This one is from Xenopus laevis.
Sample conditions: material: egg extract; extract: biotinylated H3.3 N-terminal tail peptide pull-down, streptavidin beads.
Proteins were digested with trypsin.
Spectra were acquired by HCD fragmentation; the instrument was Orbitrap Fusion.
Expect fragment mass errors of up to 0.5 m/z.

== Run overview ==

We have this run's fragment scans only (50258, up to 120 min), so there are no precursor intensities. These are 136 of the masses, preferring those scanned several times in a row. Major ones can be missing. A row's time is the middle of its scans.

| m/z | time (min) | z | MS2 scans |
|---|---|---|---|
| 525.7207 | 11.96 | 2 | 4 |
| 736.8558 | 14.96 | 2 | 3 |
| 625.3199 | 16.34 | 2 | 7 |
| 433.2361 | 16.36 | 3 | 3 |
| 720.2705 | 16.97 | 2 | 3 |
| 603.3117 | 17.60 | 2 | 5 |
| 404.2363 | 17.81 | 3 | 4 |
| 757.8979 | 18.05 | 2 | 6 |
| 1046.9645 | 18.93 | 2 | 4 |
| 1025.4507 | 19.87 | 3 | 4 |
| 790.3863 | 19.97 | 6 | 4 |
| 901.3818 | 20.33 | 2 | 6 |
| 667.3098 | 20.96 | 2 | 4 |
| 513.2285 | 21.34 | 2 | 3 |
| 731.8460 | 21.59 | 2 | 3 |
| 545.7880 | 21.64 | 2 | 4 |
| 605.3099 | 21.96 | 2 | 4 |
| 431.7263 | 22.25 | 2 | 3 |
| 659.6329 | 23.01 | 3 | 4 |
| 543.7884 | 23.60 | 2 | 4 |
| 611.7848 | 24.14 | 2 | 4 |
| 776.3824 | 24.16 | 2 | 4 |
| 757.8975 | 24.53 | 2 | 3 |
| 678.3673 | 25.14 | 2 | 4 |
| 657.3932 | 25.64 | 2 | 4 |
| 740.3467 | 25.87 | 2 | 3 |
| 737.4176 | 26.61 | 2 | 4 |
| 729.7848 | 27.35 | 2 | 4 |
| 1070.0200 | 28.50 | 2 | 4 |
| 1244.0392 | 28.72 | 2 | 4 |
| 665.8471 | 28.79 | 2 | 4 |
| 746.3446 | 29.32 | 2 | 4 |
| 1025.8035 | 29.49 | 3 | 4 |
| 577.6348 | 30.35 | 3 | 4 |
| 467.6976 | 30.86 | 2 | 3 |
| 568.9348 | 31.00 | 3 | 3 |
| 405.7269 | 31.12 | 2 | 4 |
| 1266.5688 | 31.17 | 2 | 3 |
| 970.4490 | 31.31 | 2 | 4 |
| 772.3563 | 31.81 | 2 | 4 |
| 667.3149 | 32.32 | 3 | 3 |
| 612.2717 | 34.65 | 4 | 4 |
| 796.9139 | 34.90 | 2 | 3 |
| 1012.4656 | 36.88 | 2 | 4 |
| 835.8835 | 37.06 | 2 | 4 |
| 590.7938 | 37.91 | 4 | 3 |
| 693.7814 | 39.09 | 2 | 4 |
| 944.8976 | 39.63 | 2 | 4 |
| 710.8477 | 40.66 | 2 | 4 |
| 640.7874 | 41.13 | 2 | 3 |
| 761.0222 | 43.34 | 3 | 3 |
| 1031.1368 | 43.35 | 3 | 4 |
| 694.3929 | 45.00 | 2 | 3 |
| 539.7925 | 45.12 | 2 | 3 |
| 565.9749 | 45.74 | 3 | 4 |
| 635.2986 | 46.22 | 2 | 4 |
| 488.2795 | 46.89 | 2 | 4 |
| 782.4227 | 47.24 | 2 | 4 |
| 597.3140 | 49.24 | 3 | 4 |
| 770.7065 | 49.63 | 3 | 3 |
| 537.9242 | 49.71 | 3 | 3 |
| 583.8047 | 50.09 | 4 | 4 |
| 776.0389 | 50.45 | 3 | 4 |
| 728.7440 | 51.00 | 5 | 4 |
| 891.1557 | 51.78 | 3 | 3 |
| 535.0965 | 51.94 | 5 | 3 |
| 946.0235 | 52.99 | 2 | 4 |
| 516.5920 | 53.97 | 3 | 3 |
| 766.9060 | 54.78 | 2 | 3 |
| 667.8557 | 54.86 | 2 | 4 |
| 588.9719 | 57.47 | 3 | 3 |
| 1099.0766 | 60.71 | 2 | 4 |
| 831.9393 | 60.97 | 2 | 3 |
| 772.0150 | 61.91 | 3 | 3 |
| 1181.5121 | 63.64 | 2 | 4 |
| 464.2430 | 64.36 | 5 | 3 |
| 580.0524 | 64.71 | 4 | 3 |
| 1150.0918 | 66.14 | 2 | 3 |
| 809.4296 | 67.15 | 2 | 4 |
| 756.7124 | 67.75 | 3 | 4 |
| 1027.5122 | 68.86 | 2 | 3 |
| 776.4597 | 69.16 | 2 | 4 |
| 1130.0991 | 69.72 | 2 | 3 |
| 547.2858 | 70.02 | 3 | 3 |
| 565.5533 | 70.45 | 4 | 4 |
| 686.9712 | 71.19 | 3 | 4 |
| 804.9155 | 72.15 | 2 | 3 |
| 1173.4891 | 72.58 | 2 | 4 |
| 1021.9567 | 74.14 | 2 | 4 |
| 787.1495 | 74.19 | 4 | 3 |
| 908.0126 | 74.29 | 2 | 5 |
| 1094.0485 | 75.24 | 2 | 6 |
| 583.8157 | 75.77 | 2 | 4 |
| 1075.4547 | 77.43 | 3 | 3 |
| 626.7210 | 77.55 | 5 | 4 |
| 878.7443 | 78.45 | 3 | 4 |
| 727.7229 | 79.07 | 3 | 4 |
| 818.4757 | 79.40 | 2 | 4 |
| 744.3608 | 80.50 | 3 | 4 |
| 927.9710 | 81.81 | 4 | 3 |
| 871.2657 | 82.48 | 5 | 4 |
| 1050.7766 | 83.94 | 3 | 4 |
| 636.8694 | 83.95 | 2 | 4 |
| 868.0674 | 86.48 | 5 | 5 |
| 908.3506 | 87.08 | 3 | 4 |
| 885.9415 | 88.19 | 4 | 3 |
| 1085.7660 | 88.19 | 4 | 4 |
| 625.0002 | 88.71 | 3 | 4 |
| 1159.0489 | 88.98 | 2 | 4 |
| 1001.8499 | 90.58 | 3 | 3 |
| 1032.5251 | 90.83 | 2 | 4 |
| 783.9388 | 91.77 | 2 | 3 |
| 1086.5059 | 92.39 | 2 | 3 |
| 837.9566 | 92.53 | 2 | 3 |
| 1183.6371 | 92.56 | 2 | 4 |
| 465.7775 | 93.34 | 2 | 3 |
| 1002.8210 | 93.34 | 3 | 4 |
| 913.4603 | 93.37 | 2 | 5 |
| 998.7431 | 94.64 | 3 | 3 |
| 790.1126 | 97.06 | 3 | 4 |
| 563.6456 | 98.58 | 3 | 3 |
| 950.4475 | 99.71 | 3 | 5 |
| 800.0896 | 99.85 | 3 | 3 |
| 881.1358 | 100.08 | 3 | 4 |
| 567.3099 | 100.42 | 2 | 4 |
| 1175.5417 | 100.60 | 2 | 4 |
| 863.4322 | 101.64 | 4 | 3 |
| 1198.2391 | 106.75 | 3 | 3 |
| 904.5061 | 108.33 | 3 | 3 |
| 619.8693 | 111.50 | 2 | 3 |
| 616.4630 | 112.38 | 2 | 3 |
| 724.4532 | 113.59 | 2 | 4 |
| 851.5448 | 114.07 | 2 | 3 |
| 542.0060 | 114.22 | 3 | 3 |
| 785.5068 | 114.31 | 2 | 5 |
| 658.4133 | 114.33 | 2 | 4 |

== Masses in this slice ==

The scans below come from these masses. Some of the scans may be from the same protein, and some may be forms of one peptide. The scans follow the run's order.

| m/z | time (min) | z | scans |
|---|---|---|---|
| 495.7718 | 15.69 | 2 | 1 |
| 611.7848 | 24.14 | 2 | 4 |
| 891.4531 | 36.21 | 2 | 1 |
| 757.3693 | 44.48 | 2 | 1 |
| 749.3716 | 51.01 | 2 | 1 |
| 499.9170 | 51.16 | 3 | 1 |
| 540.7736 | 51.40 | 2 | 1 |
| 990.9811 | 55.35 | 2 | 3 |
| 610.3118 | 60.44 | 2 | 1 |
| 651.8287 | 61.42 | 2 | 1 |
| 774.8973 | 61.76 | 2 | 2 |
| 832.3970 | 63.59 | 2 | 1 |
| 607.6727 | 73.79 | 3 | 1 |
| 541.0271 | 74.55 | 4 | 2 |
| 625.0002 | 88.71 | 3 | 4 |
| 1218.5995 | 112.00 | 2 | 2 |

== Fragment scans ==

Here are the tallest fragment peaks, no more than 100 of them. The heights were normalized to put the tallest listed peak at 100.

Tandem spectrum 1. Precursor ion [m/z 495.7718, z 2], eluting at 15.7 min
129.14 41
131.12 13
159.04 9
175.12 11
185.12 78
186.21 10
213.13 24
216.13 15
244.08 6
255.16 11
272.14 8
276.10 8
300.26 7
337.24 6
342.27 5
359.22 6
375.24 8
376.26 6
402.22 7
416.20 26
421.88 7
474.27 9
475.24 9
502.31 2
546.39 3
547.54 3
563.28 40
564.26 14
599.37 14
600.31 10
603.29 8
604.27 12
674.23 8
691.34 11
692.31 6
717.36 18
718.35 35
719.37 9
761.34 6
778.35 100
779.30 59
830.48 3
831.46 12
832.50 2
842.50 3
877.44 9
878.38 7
Best candidate: LVSQFGSPR
Confidence: 0.99
From: XlZPA protein (xlZPA, Q32N43)
What each peak is: y1 (175.12), a2 (185.12), b2 (213.13), y2-NH3 (255.16), b3 (300.26), y6-H2O^2 (337.24), y3-NH3 (342.27), y3 (359.22), y4 (416.20), y5-NH3 (546.39), y5 (563.28), y5 13C (564.26), y6-NH3 (674.23), y6 (691.34), y6 13C (692.31), b7 (719.37), y7-NH3 (761.34), y7 (778.35), y7 13C (779.30), y8 (877.44), y8 13C (878.38)

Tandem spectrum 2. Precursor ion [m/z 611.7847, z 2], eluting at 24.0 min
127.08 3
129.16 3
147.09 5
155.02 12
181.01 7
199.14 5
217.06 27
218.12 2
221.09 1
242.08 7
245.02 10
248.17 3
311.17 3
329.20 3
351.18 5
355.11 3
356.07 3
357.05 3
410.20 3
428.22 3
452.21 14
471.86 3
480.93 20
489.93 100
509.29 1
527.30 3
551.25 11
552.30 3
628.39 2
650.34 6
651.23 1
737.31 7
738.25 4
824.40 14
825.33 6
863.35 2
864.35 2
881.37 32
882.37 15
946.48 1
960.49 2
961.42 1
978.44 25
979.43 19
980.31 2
Best candidate: DEPGSSVVTCTK
Confidence: 0.99
From: XlZPA protein (xlZPA, Q32N43)
What each peak is: y1-H2O (129.16), y1 (147.09), a2 (217.06), b2 (245.02), y2 (248.17), y3 (351.18), y4 (452.21), y10-H2O^2 (480.93), y10^2 (489.93), y5 (551.25), y5 13C (552.30), y6 (650.34), y6 13C (651.23), y7 (737.31), y7 13C (738.25), y8 (824.40), y8 13C (825.33), y9-H2O (863.35), y9 (881.37), y9 13C (882.37), y10-H2O (960.49), y10 (978.44), y10 13C (979.43)

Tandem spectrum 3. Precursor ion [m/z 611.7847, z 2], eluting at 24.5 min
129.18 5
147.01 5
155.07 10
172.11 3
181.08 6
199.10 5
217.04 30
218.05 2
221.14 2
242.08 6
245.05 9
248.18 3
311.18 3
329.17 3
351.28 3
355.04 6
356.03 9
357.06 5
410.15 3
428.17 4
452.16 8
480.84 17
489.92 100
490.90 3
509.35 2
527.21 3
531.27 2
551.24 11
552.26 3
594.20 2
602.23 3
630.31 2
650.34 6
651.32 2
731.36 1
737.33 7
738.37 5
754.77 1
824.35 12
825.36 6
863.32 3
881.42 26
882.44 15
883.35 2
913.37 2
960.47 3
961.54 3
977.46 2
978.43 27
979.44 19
Same precursor as scan 2. Recurring here: scan 2's y4, y5, y6, y7, y8, y9, y10 and y10^2.
Best candidate: DEPGSSVVTCTK
Confidence: 0.99
From: XlZPA protein (xlZPA, Q32N43)
What each peak is: y1 (147.01), a2 (217.04), b2 (245.05), y2 (248.18), y4 (452.16), y10-H2O^2 (480.84), y10^2 (489.92), y5 (551.24), y5 13C (552.26), y6 (650.34), y6 13C (651.32), y7 (737.33), y8 (824.35), y8 13C (825.36), y9-H2O (863.32), y9 (881.42), y9 13C (882.44), y10-H2O (960.47), y10 (978.43), y10 13C (979.44)

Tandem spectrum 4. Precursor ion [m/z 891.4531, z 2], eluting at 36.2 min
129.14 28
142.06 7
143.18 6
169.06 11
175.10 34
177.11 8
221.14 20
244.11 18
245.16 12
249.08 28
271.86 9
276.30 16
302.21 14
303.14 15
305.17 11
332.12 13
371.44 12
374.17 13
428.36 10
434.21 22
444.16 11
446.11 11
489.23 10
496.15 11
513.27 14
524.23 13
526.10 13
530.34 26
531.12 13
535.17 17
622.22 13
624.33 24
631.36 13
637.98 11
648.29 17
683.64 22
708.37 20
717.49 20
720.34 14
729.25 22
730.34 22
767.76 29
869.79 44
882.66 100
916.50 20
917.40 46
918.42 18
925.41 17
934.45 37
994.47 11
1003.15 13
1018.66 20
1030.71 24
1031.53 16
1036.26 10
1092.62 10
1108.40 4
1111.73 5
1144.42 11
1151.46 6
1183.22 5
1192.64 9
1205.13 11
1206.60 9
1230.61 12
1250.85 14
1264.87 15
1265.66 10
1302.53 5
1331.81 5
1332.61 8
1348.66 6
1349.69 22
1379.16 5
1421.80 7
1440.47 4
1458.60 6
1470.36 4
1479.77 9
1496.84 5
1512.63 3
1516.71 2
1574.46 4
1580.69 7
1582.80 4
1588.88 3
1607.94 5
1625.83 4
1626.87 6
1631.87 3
Best candidate: FTGQTSLLGMSEARQR
Confidence: 0.99
From: XlZPA protein (xlZPA, Q32N43)
What each peak is: y1 (175.10), a2 (221.14), b2 (249.08), y2 (303.14), b4 (434.21), y4-NH3 (513.27), y9^2 (524.23), y4 (530.34), b5 (535.17), b6 (622.22), y11^2 (624.33), parent-H2O^2 (882.66), y8-NH3 (917.40), y8-NH3 13C (918.42), y8 (934.45), y11-NH3 (1230.61), y12-NH3 (1331.81), y12 (1348.66), y13-H2O (1458.60), b14 (1479.77), y14-NH3 (1516.71), b15 (1607.94)

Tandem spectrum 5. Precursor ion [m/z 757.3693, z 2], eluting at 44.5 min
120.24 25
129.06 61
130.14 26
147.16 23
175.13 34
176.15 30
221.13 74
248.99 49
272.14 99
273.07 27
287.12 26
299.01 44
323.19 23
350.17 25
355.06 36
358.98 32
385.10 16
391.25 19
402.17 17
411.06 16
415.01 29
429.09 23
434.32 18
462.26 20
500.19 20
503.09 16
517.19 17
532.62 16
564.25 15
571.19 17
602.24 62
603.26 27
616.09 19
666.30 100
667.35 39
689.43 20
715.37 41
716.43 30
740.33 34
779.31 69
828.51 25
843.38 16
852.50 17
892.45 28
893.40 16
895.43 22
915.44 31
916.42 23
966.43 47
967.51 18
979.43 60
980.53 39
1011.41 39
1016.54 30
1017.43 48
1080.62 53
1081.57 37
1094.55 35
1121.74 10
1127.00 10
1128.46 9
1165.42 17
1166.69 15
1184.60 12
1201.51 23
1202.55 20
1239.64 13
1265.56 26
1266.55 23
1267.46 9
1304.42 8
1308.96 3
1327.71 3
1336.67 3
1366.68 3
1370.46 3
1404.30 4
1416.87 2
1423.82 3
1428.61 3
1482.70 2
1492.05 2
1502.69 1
Compared with scan 4, the neutral mass is about 268.17 Da lighter. Recurring here: that scan's b2, b4 and y1. Moved by the same mass: scan 4's y8 to 666.30 (y6 here), y12 to 1080.62 (y10 here).
Best candidate: FTGQTSLLGM[Oxidation]SEAR
Confidence: 0.99
From: XlZPA protein (xlZPA, Q32N43)
What each peak is: y1 (175.13), a2 (221.13), b2 (248.99), b4 (434.32), y4 (462.26), b5-H2O (517.19), y6 (666.30), y6 13C (667.35), y7 (779.31), y8 (892.45), y8 13C (893.40), y9 (979.43), y9 13C (980.53), y10 (1080.62), y10 13C (1081.57), y12 (1265.56), y12 13C (1266.55), y13 (1366.68)

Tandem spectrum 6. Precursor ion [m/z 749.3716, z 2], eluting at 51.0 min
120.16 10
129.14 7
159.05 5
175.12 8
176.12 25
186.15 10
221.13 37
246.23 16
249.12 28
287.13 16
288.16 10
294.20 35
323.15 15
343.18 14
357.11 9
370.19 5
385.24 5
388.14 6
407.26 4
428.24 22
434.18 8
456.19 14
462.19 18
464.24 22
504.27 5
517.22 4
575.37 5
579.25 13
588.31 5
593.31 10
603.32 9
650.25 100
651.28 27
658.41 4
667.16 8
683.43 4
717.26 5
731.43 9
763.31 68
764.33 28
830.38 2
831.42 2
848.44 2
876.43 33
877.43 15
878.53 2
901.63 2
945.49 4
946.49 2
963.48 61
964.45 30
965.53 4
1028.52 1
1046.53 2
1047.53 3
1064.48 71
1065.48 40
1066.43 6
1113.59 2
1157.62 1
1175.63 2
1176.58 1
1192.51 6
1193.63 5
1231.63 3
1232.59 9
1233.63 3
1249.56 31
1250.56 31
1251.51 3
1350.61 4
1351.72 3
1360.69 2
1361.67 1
Relative to scan 5, the neutral mass is about 16.00 Da lighter. The peaks in common include that scan's b2, b4, y1 and y4. Shifted by that mass: that scan's y6 to 650.25, y7 to 763.31, y8 to 876.43, y9 to 963.48, y10 to 1064.48.
Best candidate: FTGQTSLLGMSEAR
Confidence: 0.99
From: XlZPA protein (xlZPA, Q32N43)
What each peak is: y1 (175.12), a2 (221.13), y2 (246.23), b2 (249.12), y3-H2O (357.11), b4 (434.18), y4 (462.19), b5-H2O (517.22), y5-H2O (575.37), y5 (593.31), y6 (650.25), y6 13C (651.28), b7-H2O (717.26), y7 (763.31), y7 13C (764.33), b8-H2O (830.38), b8-NH3 (831.42), b8 (848.44), y8 (876.43), y8 13C (877.43), y9-H2O (945.49), y9 (963.48), y9 13C (964.45), y10-H2O (1046.53), y10-NH3 (1047.53), y10 (1064.48), y10 13C (1065.48), y11 (1192.51), y11 13C (1193.63), y12-H2O (1231.63), y12-NH3 (1232.59), y12-NH3 13C (1233.63), y12 (1249.56), y12 13C (1250.56), y13 (1350.61), y13 13C (1351.72)

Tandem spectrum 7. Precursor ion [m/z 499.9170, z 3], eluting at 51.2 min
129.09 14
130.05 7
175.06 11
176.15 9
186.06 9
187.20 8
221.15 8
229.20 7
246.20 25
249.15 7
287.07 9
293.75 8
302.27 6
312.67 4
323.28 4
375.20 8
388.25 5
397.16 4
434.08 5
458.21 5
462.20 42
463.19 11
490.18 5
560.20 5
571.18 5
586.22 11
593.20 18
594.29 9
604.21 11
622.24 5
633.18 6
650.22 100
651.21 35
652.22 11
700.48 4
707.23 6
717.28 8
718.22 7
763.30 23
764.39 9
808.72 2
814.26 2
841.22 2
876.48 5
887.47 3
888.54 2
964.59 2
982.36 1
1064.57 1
Same neutral mass as scan 6, in a different charge state and at about the same time. Shared peaks include that scan's y1, y2, y4, y5, y6, y7, y8 and y10.
Best candidate: FTGQTSLLGMSEAR
Confidence: 0.99
From: XlZPA protein (xlZPA, Q32N43)
What each peak is: y1 (175.06), a2 (221.15), y2 (246.20), b2 (249.15), y3 (375.20), b4 (434.08), y4 (462.20), y4 13C (463.19), y5 (593.20), y5 13C (594.29), b6-H2O (604.21), b6 (622.24), y6-NH3 (633.18), y6 (650.22), y6 13C (651.21), b7-H2O (717.28), y7 (763.30), y7 13C (764.39), y8 (876.48), b9-H2O (887.47), b9-H2O 13C (888.54), y10 (1064.57)

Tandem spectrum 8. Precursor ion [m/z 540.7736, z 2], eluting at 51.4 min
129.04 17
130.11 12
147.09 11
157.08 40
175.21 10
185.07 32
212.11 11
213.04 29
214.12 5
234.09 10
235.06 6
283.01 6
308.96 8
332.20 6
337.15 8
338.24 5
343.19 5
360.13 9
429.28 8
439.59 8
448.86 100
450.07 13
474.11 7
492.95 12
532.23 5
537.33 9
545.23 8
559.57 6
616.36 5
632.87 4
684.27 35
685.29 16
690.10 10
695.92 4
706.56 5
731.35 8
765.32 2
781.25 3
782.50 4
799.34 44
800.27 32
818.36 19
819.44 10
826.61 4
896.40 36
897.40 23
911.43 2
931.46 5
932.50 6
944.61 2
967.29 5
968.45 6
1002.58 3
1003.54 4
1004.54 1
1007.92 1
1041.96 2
Best candidate: LAPDFSLCSK
Confidence: 0.99
From: XlZPA protein (xlZPA, Q32N43)
What each peak is: y1-H2O (129.04), y1 (147.09), a2 (157.08), b2 (185.07), y2 (234.09), y3 (337.15), y8^2 (448.86), y5 (537.33), y6 (684.27), y6 13C (685.29), y7-H2O (781.25), y7 (799.34), y8 (896.40), y8 13C (897.40), y9 (967.29)

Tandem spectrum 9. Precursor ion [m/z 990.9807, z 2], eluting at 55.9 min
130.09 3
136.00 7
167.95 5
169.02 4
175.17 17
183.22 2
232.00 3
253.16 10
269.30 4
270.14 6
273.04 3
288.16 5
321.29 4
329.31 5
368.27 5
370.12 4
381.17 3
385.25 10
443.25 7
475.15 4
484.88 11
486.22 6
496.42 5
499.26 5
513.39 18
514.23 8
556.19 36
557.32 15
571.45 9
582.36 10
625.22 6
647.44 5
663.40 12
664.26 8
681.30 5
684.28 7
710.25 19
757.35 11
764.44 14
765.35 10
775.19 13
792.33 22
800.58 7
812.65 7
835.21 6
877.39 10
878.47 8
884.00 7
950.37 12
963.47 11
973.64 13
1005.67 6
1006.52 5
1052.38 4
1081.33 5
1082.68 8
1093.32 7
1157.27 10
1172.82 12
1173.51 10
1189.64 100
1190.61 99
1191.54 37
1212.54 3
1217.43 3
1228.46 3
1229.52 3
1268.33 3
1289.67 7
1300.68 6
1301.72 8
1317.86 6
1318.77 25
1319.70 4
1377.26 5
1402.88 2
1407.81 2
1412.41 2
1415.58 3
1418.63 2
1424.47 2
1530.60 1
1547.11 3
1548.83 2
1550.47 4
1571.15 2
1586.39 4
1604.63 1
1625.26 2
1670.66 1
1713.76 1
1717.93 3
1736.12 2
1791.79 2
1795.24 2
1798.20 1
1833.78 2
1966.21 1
Best candidate: LRDGAC[Trioxidation]QPSQITNNFLR
Confidence: 0.90
From: XlZPA protein (xlZPA, Q32N43)
What each peak is: y1 (175.17), b2-NH3 (253.16), y2 (288.16), b3-NH3 (368.27), b3 (385.25), b5-NH3 (496.42), b5 (513.39), b5 13C (514.23), y5 (663.40), b6 (664.26), y6 (764.44), b7-NH3 (775.19), b7 (792.33), y7 (877.39), y8 (1005.67), y10 (1189.64), b12-NH3 (1301.72), y11 (1317.86), b12 (1318.77), b12 13C (1319.70), b13-NH3 (1415.58)

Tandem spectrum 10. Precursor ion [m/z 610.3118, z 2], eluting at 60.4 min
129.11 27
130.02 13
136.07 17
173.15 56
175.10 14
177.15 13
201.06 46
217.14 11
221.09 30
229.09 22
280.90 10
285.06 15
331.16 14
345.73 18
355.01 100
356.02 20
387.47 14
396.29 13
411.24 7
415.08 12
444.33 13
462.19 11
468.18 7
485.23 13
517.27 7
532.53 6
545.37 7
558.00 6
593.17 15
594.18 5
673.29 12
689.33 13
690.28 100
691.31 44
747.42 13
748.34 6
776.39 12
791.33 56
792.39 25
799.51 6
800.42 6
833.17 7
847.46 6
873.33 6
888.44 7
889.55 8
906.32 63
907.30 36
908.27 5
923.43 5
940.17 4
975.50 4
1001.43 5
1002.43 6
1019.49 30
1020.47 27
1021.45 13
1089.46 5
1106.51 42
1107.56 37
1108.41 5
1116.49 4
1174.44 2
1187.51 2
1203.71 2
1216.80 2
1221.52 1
Best candidate: ISIDTPMICAR
Confidence: 0.99
From: XlZPA protein (xlZPA, Q32N43)
What each peak is: a2 (173.15), y1 (175.10), b2 (201.06), y2-NH3 (229.09), y3-H2O (331.16), y6^2 (345.73), y7^2 (396.29), b4-H2O (411.24), y4 (462.19), y5 (593.17), y5 13C (594.18), y6-NH3 (673.29), y6 (690.28), y6 13C (691.31), y7 (791.33), y7 13C (792.39), y8-H2O (888.44), y8 (906.32), y8 13C (907.30), y9-H2O (1001.43), y9-NH3 (1002.43), y9 (1019.49), y10-NH3 (1089.46), y10 (1106.51), y10 13C (1107.56)

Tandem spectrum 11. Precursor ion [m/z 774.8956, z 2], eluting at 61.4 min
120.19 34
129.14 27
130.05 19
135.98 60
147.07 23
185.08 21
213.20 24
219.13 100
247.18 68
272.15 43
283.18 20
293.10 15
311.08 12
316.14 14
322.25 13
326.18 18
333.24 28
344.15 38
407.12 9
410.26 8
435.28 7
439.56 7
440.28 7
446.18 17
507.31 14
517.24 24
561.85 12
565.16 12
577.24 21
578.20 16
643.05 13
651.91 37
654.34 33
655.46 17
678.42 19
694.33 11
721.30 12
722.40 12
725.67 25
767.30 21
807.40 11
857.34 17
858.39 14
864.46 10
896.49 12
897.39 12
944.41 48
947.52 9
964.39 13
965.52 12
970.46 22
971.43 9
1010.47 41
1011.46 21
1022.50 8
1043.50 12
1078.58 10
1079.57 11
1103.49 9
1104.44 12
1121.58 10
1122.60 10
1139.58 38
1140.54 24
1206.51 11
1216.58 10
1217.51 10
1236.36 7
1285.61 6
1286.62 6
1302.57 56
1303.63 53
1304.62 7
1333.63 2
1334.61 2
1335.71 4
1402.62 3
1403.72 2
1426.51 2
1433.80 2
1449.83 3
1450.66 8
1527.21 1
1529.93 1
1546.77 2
Best candidate: VFYENEIHALWK
Confidence: 0.99
From: XlZPA protein (xlZPA, Q32N43)
What each peak is: imm F (120.19), y1-H2O (129.14), imm Y (135.98), y1 (147.07), a2 (219.13), b2 (247.18), y2-NH3 (316.14), y2 (333.24), b3 (410.26), y3 (446.18), y4 (517.24), y10^2 (651.91), y5 (654.34), y5 13C (655.46), y6 (767.30), y7 (896.49), y8 (1010.47), y8 13C (1011.46), b9 (1103.49), y9-H2O (1121.58), y9 (1139.58), y9 13C (1140.54), b10 (1216.58), y10-NH3 (1285.61), y10-NH3 13C (1286.62), y10 (1302.57), y10 13C (1303.63), b11 (1402.62), b11 13C (1403.72), y11 (1449.83)

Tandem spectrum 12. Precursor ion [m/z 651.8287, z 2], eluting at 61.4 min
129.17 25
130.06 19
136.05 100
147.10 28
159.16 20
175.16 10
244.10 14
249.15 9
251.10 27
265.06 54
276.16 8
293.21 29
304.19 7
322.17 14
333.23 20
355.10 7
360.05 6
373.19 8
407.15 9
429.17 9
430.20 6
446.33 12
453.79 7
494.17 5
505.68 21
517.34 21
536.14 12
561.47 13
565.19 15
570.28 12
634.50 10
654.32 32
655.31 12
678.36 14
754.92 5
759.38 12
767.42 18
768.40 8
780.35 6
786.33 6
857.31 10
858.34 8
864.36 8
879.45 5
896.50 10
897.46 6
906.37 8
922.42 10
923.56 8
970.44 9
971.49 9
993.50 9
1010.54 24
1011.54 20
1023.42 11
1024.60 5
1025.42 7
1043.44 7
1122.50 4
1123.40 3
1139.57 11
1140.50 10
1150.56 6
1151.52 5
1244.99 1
Compared with scan 11, the neutral mass is about 246.13 Da lighter. Shared peaks include that scan's y2, y3, y4, y5, y6, y7, y8 and y9. Moved by the same mass: that scan's b9 to 857.31 (b7 here), b10 to 970.44 (b8 here).
Best candidate: YENEIHALWK
Confidence: 0.99
From: XlZPA protein (xlZPA, Q32N43)
What each peak is: y1-H2O (129.17), y1 (147.10), imm W (159.16), a2 (265.06), b2 (293.21), y2 (333.23), b3 (407.15), b7^2 or y3-NH3 (429.17), y3 (446.33), y8^2 (505.68), y4 (517.34), b4 (536.14), y9-H2O^2 (561.47), y5 (654.32), y5 13C (655.31), y6 (767.42), b6 (786.33), b7 (857.31), y7-NH3 (879.45), y7 (896.50), y7 13C (897.46), b8 (970.44), y8-NH3 (993.50), y8 (1010.54), y8 13C (1011.54), y9-NH3 (1122.50), y9-NH3 13C (1123.40), y9 (1139.57)

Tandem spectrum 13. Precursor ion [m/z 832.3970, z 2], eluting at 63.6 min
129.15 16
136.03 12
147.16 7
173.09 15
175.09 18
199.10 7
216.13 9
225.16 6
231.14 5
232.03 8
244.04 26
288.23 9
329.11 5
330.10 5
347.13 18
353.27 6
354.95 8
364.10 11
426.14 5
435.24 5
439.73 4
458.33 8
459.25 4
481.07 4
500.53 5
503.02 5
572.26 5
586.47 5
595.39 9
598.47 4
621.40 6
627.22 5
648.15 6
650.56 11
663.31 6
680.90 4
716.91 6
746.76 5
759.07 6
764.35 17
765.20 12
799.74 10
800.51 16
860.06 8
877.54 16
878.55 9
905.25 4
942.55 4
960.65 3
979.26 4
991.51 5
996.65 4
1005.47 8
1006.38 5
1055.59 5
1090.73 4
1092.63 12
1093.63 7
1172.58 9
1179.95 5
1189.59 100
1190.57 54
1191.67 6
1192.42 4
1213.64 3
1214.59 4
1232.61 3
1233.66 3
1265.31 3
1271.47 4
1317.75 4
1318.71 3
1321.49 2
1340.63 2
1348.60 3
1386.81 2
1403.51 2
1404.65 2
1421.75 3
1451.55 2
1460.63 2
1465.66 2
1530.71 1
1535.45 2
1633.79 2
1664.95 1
Relative to scan 9, the neutral mass is about 317.17 Da lighter. The peaks in common include that scan's y1, y2, y5, y6, y7, y8, y10 and y11. Moved by the same mass: that scan's b6 to 347.13 (b4 here).
Best candidate: DGACQPSQITNNFLR
Confidence: 0.99
From: XlZPA protein (xlZPA, Q32N43)
What each peak is: b2 (173.09), y1 (175.09), a3 (216.13), b3 (244.04), y2 (288.23), b4-H2O (329.11), b4 (347.13), y3 (435.24), b6 (572.26), y10^2 (595.39), y11-H2O^2 (650.56), y5 (663.31), y6 (764.35), y7 (877.54), y7 13C (878.55), y8 (1005.47), y8 13C (1006.38), y9 (1092.63), y9 13C (1093.63), y10-NH3 (1172.58), y10 (1189.59), y10 13C (1190.57), y11 (1317.75), y11 13C (1318.71), a13 (1348.60), y14-H2O (1530.71)

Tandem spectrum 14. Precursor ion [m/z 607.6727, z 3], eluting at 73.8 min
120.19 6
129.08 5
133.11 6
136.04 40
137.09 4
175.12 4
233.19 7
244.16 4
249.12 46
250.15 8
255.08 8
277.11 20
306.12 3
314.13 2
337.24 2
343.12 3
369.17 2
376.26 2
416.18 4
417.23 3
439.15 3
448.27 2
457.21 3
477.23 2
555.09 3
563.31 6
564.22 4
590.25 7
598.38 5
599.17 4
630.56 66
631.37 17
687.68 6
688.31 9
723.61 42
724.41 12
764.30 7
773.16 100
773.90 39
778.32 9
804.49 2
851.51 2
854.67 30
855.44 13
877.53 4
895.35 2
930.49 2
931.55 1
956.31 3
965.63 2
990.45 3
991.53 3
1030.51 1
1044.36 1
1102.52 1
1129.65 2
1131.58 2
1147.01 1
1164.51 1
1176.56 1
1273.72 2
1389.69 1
Compared with scan 1, the neutral mass is about 830.47 Da heavier. The peaks in common include scan 1's y1, y4, y5, y7 and y8.
Best candidate: LYVADLRLVSQFGSPR
Confidence: 0.99
From: XlZPA protein (xlZPA, Q32N43)
What each peak is: imm F (120.19), imm Y (136.04), y1 (175.12), a2 (249.12), y2-NH3 (255.08), b2 (277.11), b3 (376.26), y4 (416.18), y8^2 (439.15), y5 (563.31), y11^2 (630.56), y12^2 (688.31), y13^2 (723.61), y14^2 (773.16), y7 (778.32), y15^2 (854.67), y8 (877.53), y9 (990.45), y10-NH3 (1129.65)

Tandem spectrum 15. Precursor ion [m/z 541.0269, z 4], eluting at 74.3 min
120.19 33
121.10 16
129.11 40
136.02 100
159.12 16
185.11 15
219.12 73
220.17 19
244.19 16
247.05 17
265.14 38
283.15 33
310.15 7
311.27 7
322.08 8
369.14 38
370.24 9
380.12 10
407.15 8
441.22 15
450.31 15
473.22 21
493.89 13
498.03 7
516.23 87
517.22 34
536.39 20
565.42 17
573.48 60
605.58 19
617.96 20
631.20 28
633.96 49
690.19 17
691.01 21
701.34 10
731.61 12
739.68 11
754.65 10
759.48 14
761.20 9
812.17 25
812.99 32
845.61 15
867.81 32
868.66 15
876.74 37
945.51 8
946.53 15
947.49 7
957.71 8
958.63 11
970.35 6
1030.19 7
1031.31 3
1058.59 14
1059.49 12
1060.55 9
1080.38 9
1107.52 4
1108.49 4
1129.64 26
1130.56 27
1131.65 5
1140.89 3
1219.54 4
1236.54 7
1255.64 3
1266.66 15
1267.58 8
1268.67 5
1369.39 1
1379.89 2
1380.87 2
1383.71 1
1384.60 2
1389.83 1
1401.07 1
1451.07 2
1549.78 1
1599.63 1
Against scan 11, this peptide measures about 612.30 Da heavier. Recurring here: scan 11's b2. Moved by the same mass, divided by the ion's charge: that scan's y1 to 759.48 (y6 here), y3 to 1058.59 (y8 here), y4 to 1129.64 (y9 here), y5 to 1266.66 (y10 here), y10^2 to 957.71 (y15^2 here).
Best candidate: VFYENEIHALWKDFPPR
Confidence: 0.99
From: XlZPA protein (xlZPA, Q32N43)
What each peak is: imm F (120.19), imm Y (136.02), imm W (159.12), y3^2 (185.11), a2 (219.12), b2 (247.05), y3 (369.14), y3 13C (370.24), y6^2 (380.12), y7^2 (473.22), y4 (516.23), y4 13C (517.22), y9^2 (565.42), y5 (631.20), y10^2 (633.96), y11^2 (690.19), y12^2 (754.65), y6 (759.48), y13^2 (812.17), y14^2 (876.74), y7 or b15^2 (945.51), y15^2 (957.71), y8 (1058.59), y9 (1129.64), y10 (1266.66), y10 13C (1267.58), b11-H2O (1384.60)

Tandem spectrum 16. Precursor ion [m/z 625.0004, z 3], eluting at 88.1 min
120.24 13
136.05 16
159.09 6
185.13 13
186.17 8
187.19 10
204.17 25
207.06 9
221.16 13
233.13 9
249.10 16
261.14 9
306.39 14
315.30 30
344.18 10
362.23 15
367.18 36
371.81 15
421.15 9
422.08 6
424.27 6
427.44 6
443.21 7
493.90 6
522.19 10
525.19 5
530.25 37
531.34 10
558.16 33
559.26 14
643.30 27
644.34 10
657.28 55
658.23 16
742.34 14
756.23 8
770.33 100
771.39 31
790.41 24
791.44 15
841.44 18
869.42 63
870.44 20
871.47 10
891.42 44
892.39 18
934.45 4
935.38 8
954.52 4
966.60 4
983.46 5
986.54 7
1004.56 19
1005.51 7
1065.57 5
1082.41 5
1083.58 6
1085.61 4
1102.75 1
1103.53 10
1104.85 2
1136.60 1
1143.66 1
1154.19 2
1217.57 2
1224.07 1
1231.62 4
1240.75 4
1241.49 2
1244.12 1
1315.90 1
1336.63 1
Best candidate: GDRNDVLVLTFIYYGK
Confidence: 0.99
From: XlZPA protein (xlZPA, Q32N43)
What each peak is: imm F (120.24), imm Y (136.05), y2-NH3 (187.19), y2 (204.17), y3 (367.18), b4 (443.21), y8-H2O^2 (493.90), y4 (530.25), y4 13C (531.34), b5 (558.16), b5 13C (559.26), y5 (643.30), y5 13C (644.34), b6 (657.28), b6 13C (658.23), a7 (742.34), b7 (770.33), b7 13C (771.39), y6 (790.41), y6 13C (791.44), b8 (869.42), b8 13C (870.44), y7 (891.42), y7 13C (892.39), y8-H2O (986.54), y8 (1004.56), y8 13C (1005.51), b10-H2O (1065.57), b10 (1083.58), y9-H2O (1085.61), y9 (1103.53)

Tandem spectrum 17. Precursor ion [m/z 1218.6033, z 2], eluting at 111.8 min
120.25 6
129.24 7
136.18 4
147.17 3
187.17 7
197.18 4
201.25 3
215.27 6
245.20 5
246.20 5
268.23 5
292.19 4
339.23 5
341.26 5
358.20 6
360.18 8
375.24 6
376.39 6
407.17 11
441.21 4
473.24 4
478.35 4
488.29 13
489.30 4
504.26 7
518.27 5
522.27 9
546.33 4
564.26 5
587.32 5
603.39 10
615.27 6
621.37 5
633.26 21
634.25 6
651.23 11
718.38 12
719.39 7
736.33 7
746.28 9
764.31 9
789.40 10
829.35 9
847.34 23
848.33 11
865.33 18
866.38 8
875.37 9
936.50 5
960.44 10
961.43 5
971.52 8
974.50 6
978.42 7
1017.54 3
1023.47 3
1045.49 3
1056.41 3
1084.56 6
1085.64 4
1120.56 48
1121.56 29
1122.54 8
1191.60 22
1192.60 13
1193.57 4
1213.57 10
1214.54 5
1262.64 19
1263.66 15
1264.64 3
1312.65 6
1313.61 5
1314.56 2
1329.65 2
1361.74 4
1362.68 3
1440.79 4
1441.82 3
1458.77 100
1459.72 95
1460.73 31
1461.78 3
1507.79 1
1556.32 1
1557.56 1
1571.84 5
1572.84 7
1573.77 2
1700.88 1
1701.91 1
Best candidate: TLSGFDDEIPVAAPSFWDLEVK
Confidence: 0.99
From: XlZPA protein (xlZPA, Q32N43)
What each peak is: y1 (147.17), a2 (187.17), b2-H2O (197.18), b2 (215.27), y2 (246.20), b4-H2O (341.26), y3-NH3 (358.20), y3 (375.24), a5 (478.35), y4 or b5-H2O (488.29), y5 (603.39), b6 (621.37), b7-H2O (718.38), b7 (736.33), y6 (789.40), b8-H2O (847.34), b8-H2O 13C (848.33), b8 (865.33), b8 13C (866.38), y7 (936.50), b9-H2O (960.44), b9 (978.42), y8 (1023.47), y9 (1120.56), y9 13C (1121.56), y10 (1191.60), y10 13C (1192.60), y11 (1262.64), y11 13C (1263.66), y12 (1361.74), y12 13C (1362.68), y13-H2O (1440.79), y13 (1458.77), y13 13C (1459.72), y14 (1571.84), y15 (1700.88), y15 13C (1701.91)

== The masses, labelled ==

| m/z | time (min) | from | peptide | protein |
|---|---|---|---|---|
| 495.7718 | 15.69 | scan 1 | LVSQFGSPR | xlZPA |
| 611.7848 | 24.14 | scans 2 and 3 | DEPGSSVVTCTK | xlZPA |
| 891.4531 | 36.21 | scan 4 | FTGQTSLLGMSEARQR | xlZPA |
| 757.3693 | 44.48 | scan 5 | FTGQTSLLGM[Oxidation]SEAR | xlZPA |
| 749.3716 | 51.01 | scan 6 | FTGQTSLLGMSEAR | xlZPA |
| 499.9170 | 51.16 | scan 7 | FTGQTSLLGMSEAR | xlZPA |
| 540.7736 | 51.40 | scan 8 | LAPDFSLCSK | xlZPA |
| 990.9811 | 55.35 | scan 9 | LRDGAC[Trioxidation]QPSQITNNFLR | xlZPA |
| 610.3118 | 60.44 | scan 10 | ISIDTPMICAR | xlZPA |
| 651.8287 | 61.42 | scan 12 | YENEIHALWK | xlZPA |
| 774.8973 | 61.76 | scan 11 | VFYENEIHALWK | xlZPA |
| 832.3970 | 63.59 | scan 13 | DGACQPSQITNNFLR | xlZPA |
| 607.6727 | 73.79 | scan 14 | LYVADLRLVSQFGSPR | xlZPA |
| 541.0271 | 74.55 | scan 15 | VFYENEIHALWKDFPPR | xlZPA |
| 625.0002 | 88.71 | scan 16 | GDRNDVLVLTFIYYGK | xlZPA |
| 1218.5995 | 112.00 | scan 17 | TLSGFDDEIPVAAPSFWDLEVK | xlZPA |

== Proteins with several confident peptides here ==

- Scans 1, 2, 3, 4, 5, 6, 7, 8, 9, 10, 11, 12, 13, 14, 15, 16 and 17: 14 peptides of XlZPA protein (xlZPA, Q32N43). These scans cover residues 130-141, 151-188, 220-246, 308-323, 377-393, 412-428 and 601-610 of its 702 residues.